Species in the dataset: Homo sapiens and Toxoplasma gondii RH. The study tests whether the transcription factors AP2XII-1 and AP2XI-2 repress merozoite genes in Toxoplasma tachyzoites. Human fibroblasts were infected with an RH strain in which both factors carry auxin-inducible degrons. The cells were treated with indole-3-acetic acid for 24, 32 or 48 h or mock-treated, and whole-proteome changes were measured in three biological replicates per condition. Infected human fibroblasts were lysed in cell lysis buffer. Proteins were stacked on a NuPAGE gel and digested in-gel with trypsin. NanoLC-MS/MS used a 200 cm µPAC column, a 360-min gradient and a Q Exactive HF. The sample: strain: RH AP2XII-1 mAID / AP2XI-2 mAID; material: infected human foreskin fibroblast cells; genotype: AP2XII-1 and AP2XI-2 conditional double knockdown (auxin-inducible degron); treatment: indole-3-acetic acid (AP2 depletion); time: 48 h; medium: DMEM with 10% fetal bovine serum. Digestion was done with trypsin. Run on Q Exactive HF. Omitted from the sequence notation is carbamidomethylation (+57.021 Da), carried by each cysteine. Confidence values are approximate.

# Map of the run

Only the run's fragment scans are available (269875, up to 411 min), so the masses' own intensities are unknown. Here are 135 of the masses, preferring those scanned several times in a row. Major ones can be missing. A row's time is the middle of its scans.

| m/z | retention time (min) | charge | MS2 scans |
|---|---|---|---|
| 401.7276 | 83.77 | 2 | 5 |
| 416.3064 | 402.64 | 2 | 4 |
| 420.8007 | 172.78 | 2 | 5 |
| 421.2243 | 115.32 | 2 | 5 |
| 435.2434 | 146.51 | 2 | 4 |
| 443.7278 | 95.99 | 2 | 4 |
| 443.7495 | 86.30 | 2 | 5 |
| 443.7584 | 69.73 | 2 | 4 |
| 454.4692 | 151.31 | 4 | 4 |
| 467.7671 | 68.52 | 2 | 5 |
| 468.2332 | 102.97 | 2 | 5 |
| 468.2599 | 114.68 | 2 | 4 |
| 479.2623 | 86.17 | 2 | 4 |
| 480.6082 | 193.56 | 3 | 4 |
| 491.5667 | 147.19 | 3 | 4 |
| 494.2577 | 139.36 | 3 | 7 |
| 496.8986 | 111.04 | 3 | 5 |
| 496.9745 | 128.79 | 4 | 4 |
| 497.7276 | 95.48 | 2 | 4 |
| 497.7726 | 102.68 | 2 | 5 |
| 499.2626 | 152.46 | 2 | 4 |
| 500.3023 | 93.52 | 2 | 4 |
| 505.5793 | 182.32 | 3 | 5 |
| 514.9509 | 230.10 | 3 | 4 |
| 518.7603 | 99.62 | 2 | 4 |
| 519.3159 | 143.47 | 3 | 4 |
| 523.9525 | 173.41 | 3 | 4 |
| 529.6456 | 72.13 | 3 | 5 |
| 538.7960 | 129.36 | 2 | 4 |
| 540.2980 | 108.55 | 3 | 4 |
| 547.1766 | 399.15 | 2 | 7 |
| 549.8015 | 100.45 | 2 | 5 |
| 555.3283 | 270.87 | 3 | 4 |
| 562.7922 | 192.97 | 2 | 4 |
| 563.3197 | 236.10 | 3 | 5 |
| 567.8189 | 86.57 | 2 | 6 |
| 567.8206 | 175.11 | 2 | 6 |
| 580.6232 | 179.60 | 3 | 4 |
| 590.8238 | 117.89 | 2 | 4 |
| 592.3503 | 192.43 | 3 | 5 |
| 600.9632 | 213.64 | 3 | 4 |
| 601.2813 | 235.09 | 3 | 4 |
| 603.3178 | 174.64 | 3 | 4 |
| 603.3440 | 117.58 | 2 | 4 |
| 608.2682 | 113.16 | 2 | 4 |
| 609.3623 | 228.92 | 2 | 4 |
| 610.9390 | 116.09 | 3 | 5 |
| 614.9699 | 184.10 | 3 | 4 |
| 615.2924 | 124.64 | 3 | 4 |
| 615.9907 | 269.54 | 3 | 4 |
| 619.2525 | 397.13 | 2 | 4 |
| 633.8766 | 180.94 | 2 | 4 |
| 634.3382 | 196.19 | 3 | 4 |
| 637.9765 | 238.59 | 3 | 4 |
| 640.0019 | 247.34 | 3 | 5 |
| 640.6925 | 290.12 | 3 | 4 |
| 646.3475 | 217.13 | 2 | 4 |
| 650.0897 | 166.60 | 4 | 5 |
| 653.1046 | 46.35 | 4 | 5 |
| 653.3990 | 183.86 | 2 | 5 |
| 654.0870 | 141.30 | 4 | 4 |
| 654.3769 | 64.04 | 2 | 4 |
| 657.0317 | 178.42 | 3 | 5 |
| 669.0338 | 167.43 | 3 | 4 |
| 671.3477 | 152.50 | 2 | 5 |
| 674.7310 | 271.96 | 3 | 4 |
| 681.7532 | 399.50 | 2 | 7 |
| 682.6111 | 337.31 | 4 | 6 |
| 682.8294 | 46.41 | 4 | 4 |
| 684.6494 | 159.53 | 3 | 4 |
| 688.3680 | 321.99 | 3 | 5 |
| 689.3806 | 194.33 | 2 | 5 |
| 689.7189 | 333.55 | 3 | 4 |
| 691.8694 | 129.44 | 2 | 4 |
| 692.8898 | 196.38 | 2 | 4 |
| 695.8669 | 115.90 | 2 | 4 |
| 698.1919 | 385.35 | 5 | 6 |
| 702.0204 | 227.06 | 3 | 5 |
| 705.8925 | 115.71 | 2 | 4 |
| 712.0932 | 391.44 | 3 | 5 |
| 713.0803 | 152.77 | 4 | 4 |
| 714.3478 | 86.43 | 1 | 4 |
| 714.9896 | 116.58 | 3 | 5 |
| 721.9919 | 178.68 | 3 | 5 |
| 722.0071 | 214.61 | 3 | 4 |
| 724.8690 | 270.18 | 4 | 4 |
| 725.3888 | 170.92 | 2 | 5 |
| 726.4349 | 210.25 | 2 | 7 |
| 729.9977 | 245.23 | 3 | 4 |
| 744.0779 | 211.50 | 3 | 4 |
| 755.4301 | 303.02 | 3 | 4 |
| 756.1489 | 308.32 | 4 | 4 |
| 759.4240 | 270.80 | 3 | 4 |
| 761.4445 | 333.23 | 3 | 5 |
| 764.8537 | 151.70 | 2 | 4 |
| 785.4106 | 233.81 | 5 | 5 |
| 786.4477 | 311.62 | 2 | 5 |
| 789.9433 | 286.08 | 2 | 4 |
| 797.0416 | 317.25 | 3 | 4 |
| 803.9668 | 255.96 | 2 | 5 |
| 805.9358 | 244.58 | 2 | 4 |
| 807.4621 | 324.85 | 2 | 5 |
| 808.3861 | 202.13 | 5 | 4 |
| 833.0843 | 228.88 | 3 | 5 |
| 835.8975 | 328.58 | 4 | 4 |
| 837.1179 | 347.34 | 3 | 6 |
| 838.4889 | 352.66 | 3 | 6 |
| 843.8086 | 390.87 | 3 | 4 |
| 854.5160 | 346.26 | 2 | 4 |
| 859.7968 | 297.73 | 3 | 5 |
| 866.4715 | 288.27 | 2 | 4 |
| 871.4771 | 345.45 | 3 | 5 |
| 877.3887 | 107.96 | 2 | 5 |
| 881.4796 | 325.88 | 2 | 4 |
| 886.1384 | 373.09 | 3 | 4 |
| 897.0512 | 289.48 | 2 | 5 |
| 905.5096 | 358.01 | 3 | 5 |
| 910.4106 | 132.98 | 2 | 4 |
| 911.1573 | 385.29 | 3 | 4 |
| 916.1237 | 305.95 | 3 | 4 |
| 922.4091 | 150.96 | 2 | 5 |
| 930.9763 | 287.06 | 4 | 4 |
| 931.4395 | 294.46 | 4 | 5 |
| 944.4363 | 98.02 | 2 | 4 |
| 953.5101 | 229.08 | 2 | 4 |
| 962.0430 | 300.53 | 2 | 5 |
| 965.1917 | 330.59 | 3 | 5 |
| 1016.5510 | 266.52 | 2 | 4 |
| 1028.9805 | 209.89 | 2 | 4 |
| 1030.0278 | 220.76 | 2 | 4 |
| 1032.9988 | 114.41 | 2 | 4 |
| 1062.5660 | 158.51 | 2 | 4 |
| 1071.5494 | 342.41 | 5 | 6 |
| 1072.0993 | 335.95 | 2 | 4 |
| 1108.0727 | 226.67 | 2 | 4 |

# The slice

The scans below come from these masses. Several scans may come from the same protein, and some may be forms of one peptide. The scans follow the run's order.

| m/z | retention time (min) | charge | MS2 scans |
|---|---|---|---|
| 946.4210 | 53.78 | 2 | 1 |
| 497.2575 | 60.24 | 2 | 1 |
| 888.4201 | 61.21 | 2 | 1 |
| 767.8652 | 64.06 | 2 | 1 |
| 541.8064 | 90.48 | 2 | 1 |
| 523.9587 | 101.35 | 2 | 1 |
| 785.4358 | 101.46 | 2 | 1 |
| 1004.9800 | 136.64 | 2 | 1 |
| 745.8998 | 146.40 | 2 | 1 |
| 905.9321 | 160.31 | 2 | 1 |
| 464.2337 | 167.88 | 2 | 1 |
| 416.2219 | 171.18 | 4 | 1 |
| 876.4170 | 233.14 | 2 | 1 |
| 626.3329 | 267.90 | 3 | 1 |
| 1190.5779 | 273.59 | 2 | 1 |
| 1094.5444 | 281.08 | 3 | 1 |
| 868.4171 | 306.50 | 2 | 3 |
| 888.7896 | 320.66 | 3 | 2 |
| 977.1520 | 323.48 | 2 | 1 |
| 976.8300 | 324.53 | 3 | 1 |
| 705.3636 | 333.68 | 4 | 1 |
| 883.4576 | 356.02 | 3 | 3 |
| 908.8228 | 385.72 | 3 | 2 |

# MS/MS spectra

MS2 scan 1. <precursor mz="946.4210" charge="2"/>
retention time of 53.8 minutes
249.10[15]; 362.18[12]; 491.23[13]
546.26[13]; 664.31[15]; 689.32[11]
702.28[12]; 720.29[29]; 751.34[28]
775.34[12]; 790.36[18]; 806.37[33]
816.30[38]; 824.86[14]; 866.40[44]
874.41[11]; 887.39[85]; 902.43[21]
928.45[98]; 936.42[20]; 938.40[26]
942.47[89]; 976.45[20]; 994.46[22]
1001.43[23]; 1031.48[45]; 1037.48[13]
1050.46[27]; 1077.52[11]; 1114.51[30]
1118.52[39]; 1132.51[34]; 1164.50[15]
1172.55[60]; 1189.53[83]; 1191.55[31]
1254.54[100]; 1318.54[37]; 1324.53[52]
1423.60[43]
Peak annotations:
546.26	y6+
824.86	y15++
887.39	y9+
1050.46	y10+
1164.50	y11+
1324.53	y12+
1423.60	y13+
Proposed peptides:
  LEPQVCNYPEDGEGAGR via the M+1 peak - 90%
Source protein: SRS17 (BN1205_010670, A0A125YQN3, Toxoplasma gondii)

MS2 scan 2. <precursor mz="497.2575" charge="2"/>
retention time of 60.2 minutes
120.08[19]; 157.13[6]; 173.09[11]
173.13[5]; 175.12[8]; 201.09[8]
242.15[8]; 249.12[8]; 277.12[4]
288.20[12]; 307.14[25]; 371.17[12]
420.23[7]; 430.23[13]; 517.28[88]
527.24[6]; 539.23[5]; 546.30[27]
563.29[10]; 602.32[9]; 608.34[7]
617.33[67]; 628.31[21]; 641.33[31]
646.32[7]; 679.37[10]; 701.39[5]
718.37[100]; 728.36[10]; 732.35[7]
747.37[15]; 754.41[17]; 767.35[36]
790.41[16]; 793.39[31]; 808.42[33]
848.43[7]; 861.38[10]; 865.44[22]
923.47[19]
Peak annotations:
120.08	imm(F)
175.12	y1+
288.20	y2+
617.33	y5+
718.37	y6+
865.44	y7+
Proposed peptides:
  AGFTAEELR - 99%
Source protein: Ankyrin repeat-containing protein (BN1205_037610, A0A0F7V602, Toxoplasma gondii)

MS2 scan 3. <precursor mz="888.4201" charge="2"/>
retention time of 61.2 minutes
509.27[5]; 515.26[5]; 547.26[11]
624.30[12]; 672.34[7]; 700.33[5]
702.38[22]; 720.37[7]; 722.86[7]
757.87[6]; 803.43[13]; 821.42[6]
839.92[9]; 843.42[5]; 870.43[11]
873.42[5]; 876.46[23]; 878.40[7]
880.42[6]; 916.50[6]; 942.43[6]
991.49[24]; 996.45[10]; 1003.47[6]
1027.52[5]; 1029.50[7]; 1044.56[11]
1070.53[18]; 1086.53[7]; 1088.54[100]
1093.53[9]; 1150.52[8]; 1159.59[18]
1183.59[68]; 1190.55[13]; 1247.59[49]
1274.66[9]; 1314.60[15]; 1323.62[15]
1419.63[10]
Peak annotations:
702.38	y6+
803.43	y7+
878.40	prec-H2O++
916.50	y8+
1044.56	y9+
1159.59	y10+
Proposed peptides:
  CPGGNEDQLTPTDITR via the M+2 peak - 90%
Source protein: SRS17 (BN1205_010670, A0A125YQN3, Toxoplasma gondii)

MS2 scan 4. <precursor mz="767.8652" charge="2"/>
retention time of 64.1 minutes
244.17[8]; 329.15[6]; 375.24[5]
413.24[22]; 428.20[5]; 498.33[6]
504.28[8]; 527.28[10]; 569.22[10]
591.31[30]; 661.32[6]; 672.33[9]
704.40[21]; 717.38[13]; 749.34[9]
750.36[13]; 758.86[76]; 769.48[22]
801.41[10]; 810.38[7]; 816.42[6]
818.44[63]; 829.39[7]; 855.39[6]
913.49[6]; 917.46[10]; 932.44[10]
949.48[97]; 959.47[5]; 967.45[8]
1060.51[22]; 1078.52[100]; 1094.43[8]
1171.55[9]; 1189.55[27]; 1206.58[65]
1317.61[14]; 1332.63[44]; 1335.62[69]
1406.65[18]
Peak annotations:
329.15	b3+
375.24	y3+
504.28	y4+
569.22	b5-NH3+
591.31	y5+
704.40	y6+
758.86	prec-H2O++
801.41	y7-NH3+
818.44	y7+
932.44	y8-NH3+
949.48	y8+
1060.51	y9-H2O+
1078.52	y9+
1189.55	y10-NH3+
1206.58	y10+
1317.61	y11-H2O+
1335.62	y11+
1406.65	y12+
Proposed peptides:
  QAEQEMNLSEVTR - 99%
Source protein: Ankyrin repeat-containing protein (BN1205_037610, A0A0F7V602, Toxoplasma gondii)

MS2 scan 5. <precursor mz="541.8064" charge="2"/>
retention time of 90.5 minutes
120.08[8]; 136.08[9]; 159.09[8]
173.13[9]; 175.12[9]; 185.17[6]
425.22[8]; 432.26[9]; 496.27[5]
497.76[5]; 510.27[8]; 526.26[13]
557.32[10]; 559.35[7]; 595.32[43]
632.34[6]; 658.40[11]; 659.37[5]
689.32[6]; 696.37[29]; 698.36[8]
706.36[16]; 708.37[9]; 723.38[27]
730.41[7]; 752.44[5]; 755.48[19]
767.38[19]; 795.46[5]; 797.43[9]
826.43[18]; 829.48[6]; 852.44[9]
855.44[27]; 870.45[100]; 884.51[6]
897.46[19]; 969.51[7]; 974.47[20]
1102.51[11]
Peak annotations:
120.08	imm(F)
136.08	imm(Y)
175.12	y1+
185.17	a2+
432.26	y4+
595.32	y5+
706.36	y6-NH3+
723.38	y6+
852.44	y7-H2O+
870.45	y7+
969.51	y8+
Proposed peptides:
  LVFQYAVSR - 99%
Source protein: Oxidoreductase (TGVEG_304470, V4ZHD6, Toxoplasma gondii)

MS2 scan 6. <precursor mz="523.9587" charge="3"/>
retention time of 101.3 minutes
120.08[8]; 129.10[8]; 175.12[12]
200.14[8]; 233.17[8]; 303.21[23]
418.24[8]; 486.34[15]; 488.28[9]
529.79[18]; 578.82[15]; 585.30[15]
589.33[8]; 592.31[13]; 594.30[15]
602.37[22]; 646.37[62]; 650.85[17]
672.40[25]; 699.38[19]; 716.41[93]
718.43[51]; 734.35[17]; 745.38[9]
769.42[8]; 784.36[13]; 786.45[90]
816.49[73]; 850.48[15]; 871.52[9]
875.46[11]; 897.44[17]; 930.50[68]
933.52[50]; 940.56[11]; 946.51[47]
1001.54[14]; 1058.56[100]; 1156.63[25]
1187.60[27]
Peak annotations:
175.12	y1+
303.21	y2+
418.24	y3+
529.79	y10++
585.30	y11-H2O++
594.30	y11++
602.37	y5+
650.85	y12++
699.38	y6-NH3+
716.41	y6+
930.50	y8+
1001.54	y9+
1058.56	y10+
1187.60	y11+
Proposed peptides:
  GLVLEGADVNALDKR - 99%
Source protein: Ankyrin repeat-containing protein (BN1205_037610, A0A0F7V602, Toxoplasma gondii)

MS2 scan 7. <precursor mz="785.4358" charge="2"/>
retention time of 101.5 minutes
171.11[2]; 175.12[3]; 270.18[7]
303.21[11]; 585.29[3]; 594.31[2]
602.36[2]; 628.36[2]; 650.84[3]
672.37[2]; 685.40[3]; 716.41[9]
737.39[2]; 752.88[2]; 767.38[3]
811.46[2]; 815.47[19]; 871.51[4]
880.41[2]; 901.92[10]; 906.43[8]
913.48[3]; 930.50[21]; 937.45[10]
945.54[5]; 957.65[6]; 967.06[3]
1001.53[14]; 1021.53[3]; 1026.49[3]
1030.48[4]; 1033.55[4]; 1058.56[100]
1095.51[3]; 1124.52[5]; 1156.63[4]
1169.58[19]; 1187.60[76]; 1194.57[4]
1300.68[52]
Same neutral mass as scan 6, at another charge and at about the same time. Recurring here: that scan's y5+, y6+, y8+, y9+, y10+, y11+, y11++ and y12++.
Peak annotations:
171.11	b2+
175.12	y1+
270.18	b3+
303.21	y2+
585.29	y11-H2O++
594.31	y11++
602.36	y5+
650.84	y12++
716.41	y6+
737.39	b8-H2O+
815.47	y7+
913.48	y8-NH3+
930.50	y8+
1001.53	y9+
1021.53	b11-H2O+
1058.56	y10+
1169.58	y11-H2O+
1187.60	y11+
1300.68	y12+
Proposed peptides:
  GLVLEGADVNALDKR - 99%
Source protein: Ankyrin repeat-containing protein (BN1205_037610, A0A0F7V602, Toxoplasma gondii)

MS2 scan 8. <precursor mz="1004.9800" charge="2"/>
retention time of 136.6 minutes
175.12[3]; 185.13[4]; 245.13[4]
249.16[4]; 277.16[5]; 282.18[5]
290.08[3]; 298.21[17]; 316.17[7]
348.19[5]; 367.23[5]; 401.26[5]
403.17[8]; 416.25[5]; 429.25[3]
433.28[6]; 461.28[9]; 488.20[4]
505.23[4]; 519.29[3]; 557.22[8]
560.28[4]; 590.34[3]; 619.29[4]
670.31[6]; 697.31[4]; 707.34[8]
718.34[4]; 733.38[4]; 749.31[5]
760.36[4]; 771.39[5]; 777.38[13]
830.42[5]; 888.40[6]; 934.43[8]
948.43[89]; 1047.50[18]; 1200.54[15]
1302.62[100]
Peak annotations:
185.13	internal AL
245.13	b2+
249.16	internal LY-CO
277.16	internal LY
282.18	internal PAL
316.17	b3+
348.19	internal ALY
401.26	a4+
429.25	b4+
707.34	b6+
948.43	y8+
1047.50	y9+
1302.62	y12+
Proposed peptides:
  FPALYDPSAVPCSTCPVK - 90%
Source protein: DNA-directed RNA polymerase III RPC6 (BN1205_006930, B9PQ98, Toxoplasma gondii)

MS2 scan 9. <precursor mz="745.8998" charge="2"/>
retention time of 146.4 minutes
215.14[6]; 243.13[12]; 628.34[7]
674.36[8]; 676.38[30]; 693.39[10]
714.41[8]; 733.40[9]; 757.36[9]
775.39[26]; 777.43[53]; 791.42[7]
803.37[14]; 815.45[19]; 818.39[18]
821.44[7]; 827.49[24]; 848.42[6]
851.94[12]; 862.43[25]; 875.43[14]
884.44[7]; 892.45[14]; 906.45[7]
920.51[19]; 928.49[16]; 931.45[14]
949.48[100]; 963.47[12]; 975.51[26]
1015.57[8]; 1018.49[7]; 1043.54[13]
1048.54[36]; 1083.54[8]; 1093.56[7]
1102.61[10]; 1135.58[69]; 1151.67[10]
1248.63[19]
Peak annotations:
215.14	a2+
243.13	b2+
676.38	y6+
777.43	y7+
875.43	y8-NH3+
892.45	y8+
949.48	y9+
1048.54	y10+
1135.58	y11+
Proposed peptides:
  LELSVGDTPGVTFR - 99%
Source protein: SRS17 (BN1205_010670, A0A125YQN3, Toxoplasma gondii)

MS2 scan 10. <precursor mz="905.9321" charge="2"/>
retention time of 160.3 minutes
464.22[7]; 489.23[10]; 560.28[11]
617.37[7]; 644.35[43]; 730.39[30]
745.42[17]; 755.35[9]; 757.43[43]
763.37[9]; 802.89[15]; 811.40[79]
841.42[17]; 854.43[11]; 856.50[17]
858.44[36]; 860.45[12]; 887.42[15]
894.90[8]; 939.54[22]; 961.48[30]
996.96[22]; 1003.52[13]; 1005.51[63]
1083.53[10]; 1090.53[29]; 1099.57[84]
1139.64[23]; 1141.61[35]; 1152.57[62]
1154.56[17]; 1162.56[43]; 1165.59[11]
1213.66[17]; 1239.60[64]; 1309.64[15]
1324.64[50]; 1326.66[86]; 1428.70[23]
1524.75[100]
Peak annotations:
644.35	y7+
757.43	y8+
856.50	y9+
939.54	y10-CH4SO+
1003.52	y10+
1099.57	y11-CH4SO+
Proposed peptides:
  FDTGNLCM[Oxidation]VIGGANLGR - 90%
Source protein: Small ribosomal subunit protein eS4, Y isoform 1 (RPS4Y1, P22090, Homo sapiens)
Further peaks fit a co-eluting peptide: EGPPTSSFFQGLAQGER/2 at m/z 904.43, with y5+ 560.28, y7+ 730.39, y8+ 858.44, y9+ 1005.51, y14+ 1524.75

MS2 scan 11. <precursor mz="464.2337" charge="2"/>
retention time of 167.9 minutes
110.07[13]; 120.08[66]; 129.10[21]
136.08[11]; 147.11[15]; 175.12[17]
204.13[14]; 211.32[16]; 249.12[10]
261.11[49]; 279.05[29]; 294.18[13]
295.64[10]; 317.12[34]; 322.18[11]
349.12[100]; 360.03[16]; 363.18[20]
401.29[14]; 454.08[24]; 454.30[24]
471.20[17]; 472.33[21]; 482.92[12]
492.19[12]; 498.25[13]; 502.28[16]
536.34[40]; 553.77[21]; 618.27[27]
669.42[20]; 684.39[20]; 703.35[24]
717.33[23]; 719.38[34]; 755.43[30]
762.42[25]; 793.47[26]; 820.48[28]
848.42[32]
Peak annotations: no assignments
Proposed peptides: no reliable match

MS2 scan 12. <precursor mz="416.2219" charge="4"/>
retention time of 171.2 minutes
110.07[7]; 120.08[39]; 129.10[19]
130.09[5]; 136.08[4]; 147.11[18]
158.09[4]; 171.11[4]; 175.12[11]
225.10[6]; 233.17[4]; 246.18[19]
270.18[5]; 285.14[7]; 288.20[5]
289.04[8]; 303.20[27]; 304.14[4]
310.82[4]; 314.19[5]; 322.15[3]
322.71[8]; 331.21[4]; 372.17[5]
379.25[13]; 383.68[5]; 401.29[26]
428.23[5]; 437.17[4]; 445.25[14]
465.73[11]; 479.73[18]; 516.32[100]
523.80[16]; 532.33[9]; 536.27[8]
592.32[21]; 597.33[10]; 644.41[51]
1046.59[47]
Peak annotations:
110.07	imm(H)
120.08	imm(F)
158.09	y1-NH3+
175.12	y1+
225.10	internal SH
285.14	internal HF
288.20	y2+
304.14	internal PSH-H2O
314.19	y5-NH3++
322.15	internal PSH
322.71	y5++
372.17	internal SHF
379.25	y6++
401.29	y3+
437.17	internal FSSD
516.32	y4+
523.80	y9++
597.33	y10++
644.41	y5+
1046.59	y9+
Proposed peptides:
  FPSHFSSDLKDLLR - 99%
Source protein: cAMP-dependent protein kinase catalytic subunit alpha (PRKACA, P17612, Homo sapiens) (or a close relative)

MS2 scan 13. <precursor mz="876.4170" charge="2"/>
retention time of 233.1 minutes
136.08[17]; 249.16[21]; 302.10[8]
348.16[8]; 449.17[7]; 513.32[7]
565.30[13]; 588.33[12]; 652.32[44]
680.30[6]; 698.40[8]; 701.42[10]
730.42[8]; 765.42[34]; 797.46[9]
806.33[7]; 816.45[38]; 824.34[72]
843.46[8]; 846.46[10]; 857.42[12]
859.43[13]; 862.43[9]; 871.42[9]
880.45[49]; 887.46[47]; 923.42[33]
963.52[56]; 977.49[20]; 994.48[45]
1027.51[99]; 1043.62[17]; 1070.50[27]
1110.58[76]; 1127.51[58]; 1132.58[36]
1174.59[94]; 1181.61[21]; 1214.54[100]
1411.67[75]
Peak annotations:
136.08	imm(Y)
249.16	a2+
302.10	internal DDA
449.17	internal DDAF
565.30	y5+
588.33	y6-CH4SO+
701.42	y7-CH4SO+
765.42	y7+
816.45	y8-CH4SO+
862.43	y8-H2O+
880.45	y8+
963.52	y9-CH4SO+
1027.51	y9+
1110.58	y10-CH4SO+
1174.59	y10+
1411.67	y13-CH4SO+
Proposed peptides:
  YLDDAFFDLSSAM[Oxidation]LK - 90%
Source protein: Ankyrin repeat-containing protein (BN1205_037610, A0A0F7V602, Toxoplasma gondii)

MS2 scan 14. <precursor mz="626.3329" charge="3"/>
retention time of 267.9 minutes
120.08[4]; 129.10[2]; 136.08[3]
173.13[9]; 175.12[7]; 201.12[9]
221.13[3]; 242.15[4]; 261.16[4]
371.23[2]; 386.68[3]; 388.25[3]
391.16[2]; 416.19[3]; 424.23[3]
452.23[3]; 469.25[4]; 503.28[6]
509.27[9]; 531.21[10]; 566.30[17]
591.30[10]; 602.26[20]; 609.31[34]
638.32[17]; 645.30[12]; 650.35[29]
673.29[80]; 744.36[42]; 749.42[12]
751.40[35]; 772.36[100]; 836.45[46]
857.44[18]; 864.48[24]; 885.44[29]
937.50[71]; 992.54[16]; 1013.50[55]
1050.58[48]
Peak annotations:
120.08	imm(F)
129.10	y1-H2O+
242.15	internal LQ
261.16	y2+
386.68	b8++
416.19	b4+
424.23	y7-NH3++
509.27	y4+
531.21	b5+
602.26	b6+
638.32	y5+
645.30	a7+
673.29	b7+
744.36	a8+
751.40	y6+
772.36	b8+
857.44	a9+
864.48	y7+
885.44	b9+
992.54	y8+
1013.50	b10+
Proposed peptides:
  RGSDDAAVLQILETFNK - 99%
Source protein: STEEP1 domain-containing protein (TGVEG_269410, B9PHF0, Toxoplasma gondii)
Further peaks fit a co-eluting peptide: SLLTSVFDQLK/2 at m/z 625.86, with b2+ 201.12, y3+ 388.25, y4+ 503.28, y5+ 650.35, y6+ 749.42, y7+ 836.45, y8+ 937.50, y9+ 1050.58

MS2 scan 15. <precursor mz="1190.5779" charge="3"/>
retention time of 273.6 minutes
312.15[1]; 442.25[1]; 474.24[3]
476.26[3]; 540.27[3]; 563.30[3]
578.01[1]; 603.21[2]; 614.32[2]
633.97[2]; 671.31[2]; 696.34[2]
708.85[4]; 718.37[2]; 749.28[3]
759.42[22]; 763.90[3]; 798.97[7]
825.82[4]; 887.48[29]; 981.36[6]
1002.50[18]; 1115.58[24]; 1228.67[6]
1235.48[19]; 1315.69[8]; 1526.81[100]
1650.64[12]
Peak annotations:
312.15	internal PVD
476.26	y4+
540.27	internal PVDLD
563.30	y5+
759.42	y7+
763.90	y15++
887.48	y9+
1002.50	y10+
1115.58	y11+
1228.67	y12+
1235.48	b11+
1315.69	y13+
1526.81	y15+
Proposed peptides:
  VDKDGNCDTTEPVDLDGVLPNSILDGAPVSPFGR - 90%
Source protein: SRS17 (BN1205_010670, A0A125YQN3, Toxoplasma gondii)

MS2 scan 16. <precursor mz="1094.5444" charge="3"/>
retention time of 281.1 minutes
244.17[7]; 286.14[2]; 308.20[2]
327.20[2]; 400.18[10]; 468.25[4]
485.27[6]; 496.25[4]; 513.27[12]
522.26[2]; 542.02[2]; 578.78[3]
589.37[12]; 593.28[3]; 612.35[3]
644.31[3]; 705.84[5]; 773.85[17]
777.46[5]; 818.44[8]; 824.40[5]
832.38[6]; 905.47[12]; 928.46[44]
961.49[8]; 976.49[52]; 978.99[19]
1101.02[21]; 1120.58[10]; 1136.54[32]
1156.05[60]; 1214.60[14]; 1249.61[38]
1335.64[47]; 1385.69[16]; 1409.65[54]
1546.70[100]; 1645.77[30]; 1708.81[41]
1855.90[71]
Peak annotations:
286.14	b3+
327.20	internal VNI
400.18	b4+
485.27	a5+
496.25	b5-NH3+
513.27	b5+
589.37	y5+
612.35	b6+
773.85	y14++
818.44	y8+
905.47	y9+
928.46	y17++
978.99	y18++
1136.54	y11+
1156.05	y21-NH3++
1249.61	y12+
1335.64	y24++
1409.65	y13+
1546.70	y14+
1645.77	y15+
1855.90	y17+
Proposed peptides:
  ADVNIVDQVQGWTPIVHCLCASGGDTSILR - 90%
Source protein: Ankyrin repeat-containing protein (BN1205_037610, A0A0F7V602, Toxoplasma gondii)

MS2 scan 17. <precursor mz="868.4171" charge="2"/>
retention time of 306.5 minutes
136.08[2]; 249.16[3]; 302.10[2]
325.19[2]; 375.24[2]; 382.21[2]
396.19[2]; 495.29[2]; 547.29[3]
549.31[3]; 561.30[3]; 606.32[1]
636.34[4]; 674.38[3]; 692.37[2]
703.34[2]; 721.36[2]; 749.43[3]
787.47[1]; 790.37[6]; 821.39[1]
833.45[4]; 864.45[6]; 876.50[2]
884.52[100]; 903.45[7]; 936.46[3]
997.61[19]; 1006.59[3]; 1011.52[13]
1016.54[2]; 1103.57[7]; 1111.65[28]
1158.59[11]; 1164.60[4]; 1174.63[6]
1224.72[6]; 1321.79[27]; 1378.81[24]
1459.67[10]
Relative to scan 13, this peptide measures about 16.00 Da lighter. Moved by the same mass: scan 13's y5+ to 549.31, y7+ to 749.43, y8+ to 864.45, y9+ to 1011.52, y10+ to 1158.59.
Peak annotations:
136.08	imm(Y)
249.16	a2+
549.31	y5+
636.34	y6+
749.43	y7+
864.45	y8+
1011.52	y9+
1158.59	y10+
1459.67	y13+
Proposed peptides:
  YLDDAFFDLSSAMLK - 99%
Source protein: Ankyrin repeat-containing protein (BN1205_037610, A0A0F7V602, Toxoplasma gondii)
Further peaks fit a co-eluting peptide: EGGLGPLNIPLLADVTR/2 at m/z 867.99, with y3+ 375.24, y5+ 561.30, y6+ 674.38, y7+ 787.47, y8+ 884.52, y9+ 997.61, y10+ 1111.65, y12+ 1321.79, y13+ 1378.81

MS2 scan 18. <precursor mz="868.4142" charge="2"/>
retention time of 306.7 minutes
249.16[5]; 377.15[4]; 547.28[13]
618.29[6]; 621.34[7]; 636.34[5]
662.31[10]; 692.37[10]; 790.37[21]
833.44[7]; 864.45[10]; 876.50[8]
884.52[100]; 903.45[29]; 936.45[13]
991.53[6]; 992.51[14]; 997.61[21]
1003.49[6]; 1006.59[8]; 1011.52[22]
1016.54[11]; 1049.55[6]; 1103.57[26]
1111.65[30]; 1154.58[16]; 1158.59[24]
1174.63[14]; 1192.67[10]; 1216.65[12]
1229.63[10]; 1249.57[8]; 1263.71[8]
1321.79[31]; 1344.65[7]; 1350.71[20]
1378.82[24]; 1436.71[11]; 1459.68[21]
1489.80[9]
Same precursor as scan 17 and at about the same time. Recurring here: scan 17's y6+, y8+, y9+, y10+ and y13+.
Peak annotations:
249.16	a2+
636.34	y6+
864.45	y8+
1011.52	y9+
1158.59	y10+
1229.63	y11+
1344.65	y12+
1459.68	y13+
Proposed peptides:
  YLDDAFFDLSSAMLK - 90%
Source protein: Ankyrin repeat-containing protein (BN1205_037610, A0A0F7V602, Toxoplasma gondii)

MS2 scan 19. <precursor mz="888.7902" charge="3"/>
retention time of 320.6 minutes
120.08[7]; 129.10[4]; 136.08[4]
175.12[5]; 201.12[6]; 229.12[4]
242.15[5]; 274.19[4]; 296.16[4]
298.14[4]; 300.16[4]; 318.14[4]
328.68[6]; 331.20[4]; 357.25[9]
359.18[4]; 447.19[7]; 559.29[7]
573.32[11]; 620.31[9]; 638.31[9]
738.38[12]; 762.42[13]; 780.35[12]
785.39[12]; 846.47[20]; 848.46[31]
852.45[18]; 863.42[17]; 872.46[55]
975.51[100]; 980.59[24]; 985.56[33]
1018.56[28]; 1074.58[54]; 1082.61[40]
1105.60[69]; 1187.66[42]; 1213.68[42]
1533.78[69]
Peak annotations:
129.10	a2+
242.15	internal VAA
300.16	internal LDA
331.20	y3+
573.32	y5+
762.42	b8+
872.46	y8+
985.56	y9+
1213.68	y11+
Proposed peptides:
  GVNALHVAAEM[Oxidation]NDLDLLDALLESPK - 90%
Source protein: Ankyrin repeat-containing protein (BN1205_037610, A0A0F7V602, Toxoplasma gondii)

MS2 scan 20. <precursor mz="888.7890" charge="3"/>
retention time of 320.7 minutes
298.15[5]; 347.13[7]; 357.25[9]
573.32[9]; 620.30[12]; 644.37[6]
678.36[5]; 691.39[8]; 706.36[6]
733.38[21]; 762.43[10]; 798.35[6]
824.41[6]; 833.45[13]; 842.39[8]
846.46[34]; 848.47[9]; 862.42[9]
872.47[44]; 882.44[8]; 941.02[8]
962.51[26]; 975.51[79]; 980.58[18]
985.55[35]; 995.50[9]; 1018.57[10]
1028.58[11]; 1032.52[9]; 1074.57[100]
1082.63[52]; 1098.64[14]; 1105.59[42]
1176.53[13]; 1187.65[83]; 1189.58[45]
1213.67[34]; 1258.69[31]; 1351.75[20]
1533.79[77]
Same precursor as scan 19 and at about the same time. Recurring here: scan 19's b8+, y5+, y8+, y9+ and y11+.
Peak annotations:
573.32	y5+
691.39	b7+
762.43	b8+
833.45	b9+
872.47	y8+
962.51	b10+
985.55	y9+
1098.64	y10+
1213.67	y11+
Proposed peptides:
  GVNALHVAAEM[Oxidation]NDLDLLDALLESPK - 90%
Source protein: Ankyrin repeat-containing protein (BN1205_037610, A0A0F7V602, Toxoplasma gondii)

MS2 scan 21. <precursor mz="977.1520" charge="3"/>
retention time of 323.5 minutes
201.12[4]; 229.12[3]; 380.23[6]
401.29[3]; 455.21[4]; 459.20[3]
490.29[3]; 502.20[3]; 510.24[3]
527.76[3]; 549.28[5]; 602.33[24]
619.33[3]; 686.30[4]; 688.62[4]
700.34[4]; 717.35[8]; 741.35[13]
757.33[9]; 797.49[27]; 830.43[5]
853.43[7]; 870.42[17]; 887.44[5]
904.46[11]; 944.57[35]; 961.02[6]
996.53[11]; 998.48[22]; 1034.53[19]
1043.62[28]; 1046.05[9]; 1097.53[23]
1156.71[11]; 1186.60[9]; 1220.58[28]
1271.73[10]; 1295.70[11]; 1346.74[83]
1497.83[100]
Peak annotations:
490.29	y4+
549.28	b10++
619.33	y5+
686.30	b6+
757.33	b7+
870.42	b8+
998.48	b9+
1034.53	y9+
1097.53	b10+
1220.58	y11+
Proposed peptides:
  NHSISM[Oxidation]AIQVIQ[Deamidated]ADLADASTVQETLEK - 50%
  NHSISM[Oxidation]AIQVIQADLADASTVQETLEK via the M+1 peak - 30%
  NHSISM[Oxidation]AIQVIQADLADASTVQ[Deamidated]ETLEK - 5%
Source protein: Oxidoreductase (TGVEG_304470, V4ZHD6, Toxoplasma gondii)

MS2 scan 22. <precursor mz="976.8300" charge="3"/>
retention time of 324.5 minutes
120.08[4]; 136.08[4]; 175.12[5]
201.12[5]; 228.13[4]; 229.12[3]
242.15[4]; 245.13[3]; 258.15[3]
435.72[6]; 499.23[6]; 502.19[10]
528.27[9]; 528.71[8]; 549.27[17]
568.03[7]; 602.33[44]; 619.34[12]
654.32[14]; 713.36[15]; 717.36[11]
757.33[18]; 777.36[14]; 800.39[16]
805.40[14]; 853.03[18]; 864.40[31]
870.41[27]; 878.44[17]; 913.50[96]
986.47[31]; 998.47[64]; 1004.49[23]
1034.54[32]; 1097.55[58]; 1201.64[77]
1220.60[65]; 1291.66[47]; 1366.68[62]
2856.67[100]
Peak annotations:
258.15	y2-H2O+
435.72	b8++
549.27	b10++
619.34	y5+
757.33	b7+
870.41	b8+
998.47	b9+
1034.54	y9+
1097.55	b10+
1220.60	y11+
1291.66	y12+
Proposed peptides:
  NHSISM[Oxidation]AIQVIQADLADASTVQETLEK - 90%
Source protein: Oxidoreductase (TGVEG_304470, V4ZHD6, Toxoplasma gondii)

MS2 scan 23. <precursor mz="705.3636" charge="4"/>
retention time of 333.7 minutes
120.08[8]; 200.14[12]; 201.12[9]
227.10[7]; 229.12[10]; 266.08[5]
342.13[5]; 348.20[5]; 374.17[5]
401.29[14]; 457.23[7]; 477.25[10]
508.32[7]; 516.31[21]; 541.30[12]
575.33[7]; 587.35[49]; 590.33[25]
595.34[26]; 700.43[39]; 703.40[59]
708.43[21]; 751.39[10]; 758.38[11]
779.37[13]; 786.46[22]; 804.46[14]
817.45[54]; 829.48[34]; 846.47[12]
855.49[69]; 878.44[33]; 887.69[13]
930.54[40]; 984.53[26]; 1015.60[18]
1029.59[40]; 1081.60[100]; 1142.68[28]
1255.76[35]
Peak annotations:
201.12	a2+
229.12	b2+
342.13	internal DPE
401.29	y3+
457.23	b4+
516.31	y4+
587.35	y5+
700.43	y6+
829.48	y7+
1029.59	y9+
1142.68	y10+
1255.76	y11+
Proposed peptides:
  IDLDPEDVDNYHHILSIELADLLR - 90%
Source protein: SRS17 (BN1205_010670, A0A125YQN3, Toxoplasma gondii)
Further peaks fit a co-eluting peptide: NLPLHELITPEFISTFIK/3 at m/z 704.73, with b5+ 575.33, y5+ 595.34, y6+ 708.43, b7+ 817.45, y7+ 855.49, b8+ 930.54, y8+ 984.53, y9+ 1081.60

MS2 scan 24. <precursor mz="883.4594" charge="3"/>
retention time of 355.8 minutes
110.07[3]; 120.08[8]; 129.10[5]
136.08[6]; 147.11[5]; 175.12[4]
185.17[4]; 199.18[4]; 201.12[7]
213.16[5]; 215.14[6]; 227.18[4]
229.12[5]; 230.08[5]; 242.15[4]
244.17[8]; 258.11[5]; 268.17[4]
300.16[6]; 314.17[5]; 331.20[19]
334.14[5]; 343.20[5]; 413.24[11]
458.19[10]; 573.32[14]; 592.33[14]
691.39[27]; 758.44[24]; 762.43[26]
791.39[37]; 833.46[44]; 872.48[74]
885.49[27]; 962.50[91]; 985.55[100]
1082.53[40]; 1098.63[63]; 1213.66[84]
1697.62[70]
Against scan 20, the neutral mass is about 15.99 Da lighter. The peaks in common include that scan's b8+, b9+, b10+, y5+, y8+, y9+, y10+ and y11+.
Peak annotations:
110.07	imm(H)
129.10	a2+
147.11	y1+
199.18	internal LL-CO
201.12	internal DL-CO
227.18	internal LL
229.12	internal DL
230.08	internal ND
242.15	internal VAA
244.17	y2+
314.17	y3-NH3+
331.20	y3+
413.24	internal LLDA
458.19	internal NDLD
573.32	y5+
592.33	b6+
691.39	b7+
762.43	b8+
833.46	b9+
872.48	y8+
962.50	b10+
985.55	y9+
1098.63	y10+
1213.66	y11+
Proposed peptides:
  GVNALHVAAEMNDLDLLDALLESPK - 99%
Source protein: Ankyrin repeat-containing protein (BN1205_037610, A0A0F7V602, Toxoplasma gondii)

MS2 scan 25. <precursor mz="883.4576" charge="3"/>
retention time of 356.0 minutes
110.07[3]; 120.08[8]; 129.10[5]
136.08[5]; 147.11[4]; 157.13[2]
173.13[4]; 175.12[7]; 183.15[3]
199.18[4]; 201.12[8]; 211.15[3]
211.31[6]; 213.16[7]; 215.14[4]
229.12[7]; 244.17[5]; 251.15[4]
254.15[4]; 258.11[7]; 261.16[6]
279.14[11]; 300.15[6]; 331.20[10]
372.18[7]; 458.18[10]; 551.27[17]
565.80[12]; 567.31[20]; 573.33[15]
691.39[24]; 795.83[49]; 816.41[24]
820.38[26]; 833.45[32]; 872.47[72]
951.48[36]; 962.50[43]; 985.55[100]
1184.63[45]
The same precursor as scan 24 and at about the same time. The peaks in common include that scan's b9+, b10+, y1+, y2+, y3+, y5+, y8+ and y9+.
Peak annotations:
110.07	imm(H)
129.10	a2+
147.11	y1+
201.12	internal DL-CO
229.12	internal DL
244.17	y2+
251.15	internal LH
300.15	internal LDA
331.20	y3+
458.18	internal NDLD
573.33	y5+
691.39	b7+
833.45	b9+
872.47	y8+
962.50	b10+
985.55	y9+
Proposed peptides:
  GVNALHVAAEMNDLDLLDALLESPK - 90%
Source protein: Ankyrin repeat-containing protein (BN1205_037610, A0A0F7V602, Toxoplasma gondii)

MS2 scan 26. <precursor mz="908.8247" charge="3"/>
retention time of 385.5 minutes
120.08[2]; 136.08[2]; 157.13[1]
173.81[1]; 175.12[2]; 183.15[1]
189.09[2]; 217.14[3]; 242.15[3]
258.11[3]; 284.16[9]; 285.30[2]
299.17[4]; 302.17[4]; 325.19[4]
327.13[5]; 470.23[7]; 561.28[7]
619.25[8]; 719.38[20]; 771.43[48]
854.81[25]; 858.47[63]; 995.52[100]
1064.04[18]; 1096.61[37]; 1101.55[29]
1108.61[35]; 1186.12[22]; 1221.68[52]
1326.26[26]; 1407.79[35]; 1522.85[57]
Peak annotations:
120.08	imm(F)
175.12	y1+
189.09	b2+
242.15	internal LQ
284.16	b3-H2O+
299.17	internal LAN
302.17	b3+
470.23	b5-NH3+
771.43	y7+
858.47	y8+
995.52	y9+
1108.61	y10+
1221.68	y11+
1407.79	y13+
1522.85	y14+
Proposed peptides:
  TSLANLQVDFLDSVLLHSPLGSLER - 90%
Source protein: Aldo/keto reductase family oxidoreductase,putative (BN1205_088605, A0A0F7UV07, Toxoplasma gondii)

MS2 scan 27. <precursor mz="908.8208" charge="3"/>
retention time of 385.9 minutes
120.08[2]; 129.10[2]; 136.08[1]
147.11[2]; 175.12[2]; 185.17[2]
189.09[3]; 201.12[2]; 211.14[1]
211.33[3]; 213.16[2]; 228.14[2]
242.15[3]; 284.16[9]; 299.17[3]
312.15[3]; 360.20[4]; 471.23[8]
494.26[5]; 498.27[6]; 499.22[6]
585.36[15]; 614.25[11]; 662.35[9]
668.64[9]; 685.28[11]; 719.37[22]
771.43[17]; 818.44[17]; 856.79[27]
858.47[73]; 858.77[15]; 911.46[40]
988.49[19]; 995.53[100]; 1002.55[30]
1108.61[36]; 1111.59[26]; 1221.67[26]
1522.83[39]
The same precursor as scan 26 and at about the same time. Recurring here: scan 26's b2+, y1+, y7+, y8+, y9+, y10+ and y14+.
Peak annotations:
120.08	imm(F)
175.12	y1+
185.17	internal VL-CO
189.09	b2+
201.12	internal SL
211.14	internal PL
213.16	internal VL
228.14	internal NL
242.15	internal LQ
284.16	b3-H2O+
299.17	internal LAN
498.27	y9++
771.43	y7+
858.47	y8+
995.53	y9+
1108.61	y10+
1522.83	y14+
Proposed peptides:
  TSLANLQVDFLDSVLLHSPLGSLER - 90%
Source protein: Aldo/keto reductase family oxidoreductase,putative (BN1205_088605, A0A0F7UV07, Toxoplasma gondii)

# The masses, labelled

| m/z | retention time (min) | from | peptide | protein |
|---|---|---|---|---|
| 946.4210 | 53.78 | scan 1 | LEPQVCNYPEDGEGAGR via the M+1 peak | SRS17 (A0A125YQN3) |
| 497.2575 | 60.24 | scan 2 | AGFTAEELR | Ankyrin repeat-containing protein (A0A0F7V602) |
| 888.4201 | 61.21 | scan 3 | CPGGNEDQLTPTDITR via the M+2 peak | SRS17 (A0A125YQN3) |
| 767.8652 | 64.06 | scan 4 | QAEQEMNLSEVTR | Ankyrin repeat-containing protein (A0A0F7V602) |
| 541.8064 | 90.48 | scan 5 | LVFQYAVSR | Oxidoreductase (V4ZHD6) |
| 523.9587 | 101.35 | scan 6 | GLVLEGADVNALDKR | Ankyrin repeat-containing protein (A0A0F7V602) |
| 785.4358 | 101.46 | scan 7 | GLVLEGADVNALDKR | Ankyrin repeat-containing protein (A0A0F7V602) |
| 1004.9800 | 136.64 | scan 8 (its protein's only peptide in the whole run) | FPALYDPSAVPCSTCPVK | DNA-directed RNA polymerase III RPC6 (B9PQ98) (rests on one peptide) |
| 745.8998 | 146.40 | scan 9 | LELSVGDTPGVTFR | SRS17 (A0A125YQN3) |
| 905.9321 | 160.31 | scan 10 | FDTGNLCM[Oxidation]VIGGANLGR | RPS4Y1 |
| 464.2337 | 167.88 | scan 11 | unassigned | - |
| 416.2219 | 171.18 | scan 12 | FPSHFSSDLKDLLR | PRKACA (or a close relative) |
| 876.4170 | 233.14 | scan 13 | YLDDAFFDLSSAM[Oxidation]LK | Ankyrin repeat-containing protein (A0A0F7V602) |
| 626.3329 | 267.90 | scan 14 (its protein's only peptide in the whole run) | RGSDDAAVLQILETFNK | STEEP1 domain-containing protein (B9PHF0) (rests on one peptide) |
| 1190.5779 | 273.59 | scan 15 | VDKDGNCDTTEPVDLDGVLPNSILDGAPVSPFGR | SRS17 (A0A125YQN3) |
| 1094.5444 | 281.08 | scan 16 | ADVNIVDQVQGWTPIVHCLCASGGDTSILR | Ankyrin repeat-containing protein (A0A0F7V602) |
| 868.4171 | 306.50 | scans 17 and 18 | YLDDAFFDLSSAMLK | Ankyrin repeat-containing protein (A0A0F7V602) |
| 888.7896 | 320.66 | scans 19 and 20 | GVNALHVAAEM[Oxidation]NDLDLLDALLESPK | Ankyrin repeat-containing protein (A0A0F7V602) |
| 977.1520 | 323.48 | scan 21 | NHSISM[Oxidation]AIQVIQ[Deamidated]ADLADASTVQETLEK (uncertain) | Oxidoreductase (V4ZHD6) |
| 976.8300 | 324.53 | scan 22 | NHSISM[Oxidation]AIQVIQADLADASTVQETLEK | Oxidoreductase (V4ZHD6) |
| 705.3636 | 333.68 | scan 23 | IDLDPEDVDNYHHILSIELADLLR | SRS17 (A0A125YQN3) |
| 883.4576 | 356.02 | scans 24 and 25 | GVNALHVAAEMNDLDLLDALLESPK | Ankyrin repeat-containing protein (A0A0F7V602) |
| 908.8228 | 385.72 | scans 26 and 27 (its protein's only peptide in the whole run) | TSLANLQVDFLDSVLLHSPLGSLER | Aldo/keto reductase family oxidoreductase,putative (A0A0F7UV07) (rests on one peptide) |

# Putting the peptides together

- Scans 1, 3, 9, 15 and 23: 5 peptides of SRS17 (BN1205_010670, A0A125YQN3, Toxoplasma gondii). These scans cover residues 53-123 and 127-160 of its 391 residues.
- Scans 2, 4, 6, 7, 13, 16, 17, 18, 19, 20, 24 and 25: 6 peptides of Ankyrin repeat-containing protein (BN1205_037610, A0A0F7V602, Toxoplasma gondii). These scans cover residues 18-87, 237-245, 273-285 and 307-321 of its 397 residues.
- Scans 5, 21 and 22: 2 peptides of Oxidoreductase (TGVEG_304470, V4ZHD6, Toxoplasma gondii). These scans cover residues 133-141 and 209-235 of its 503 residues.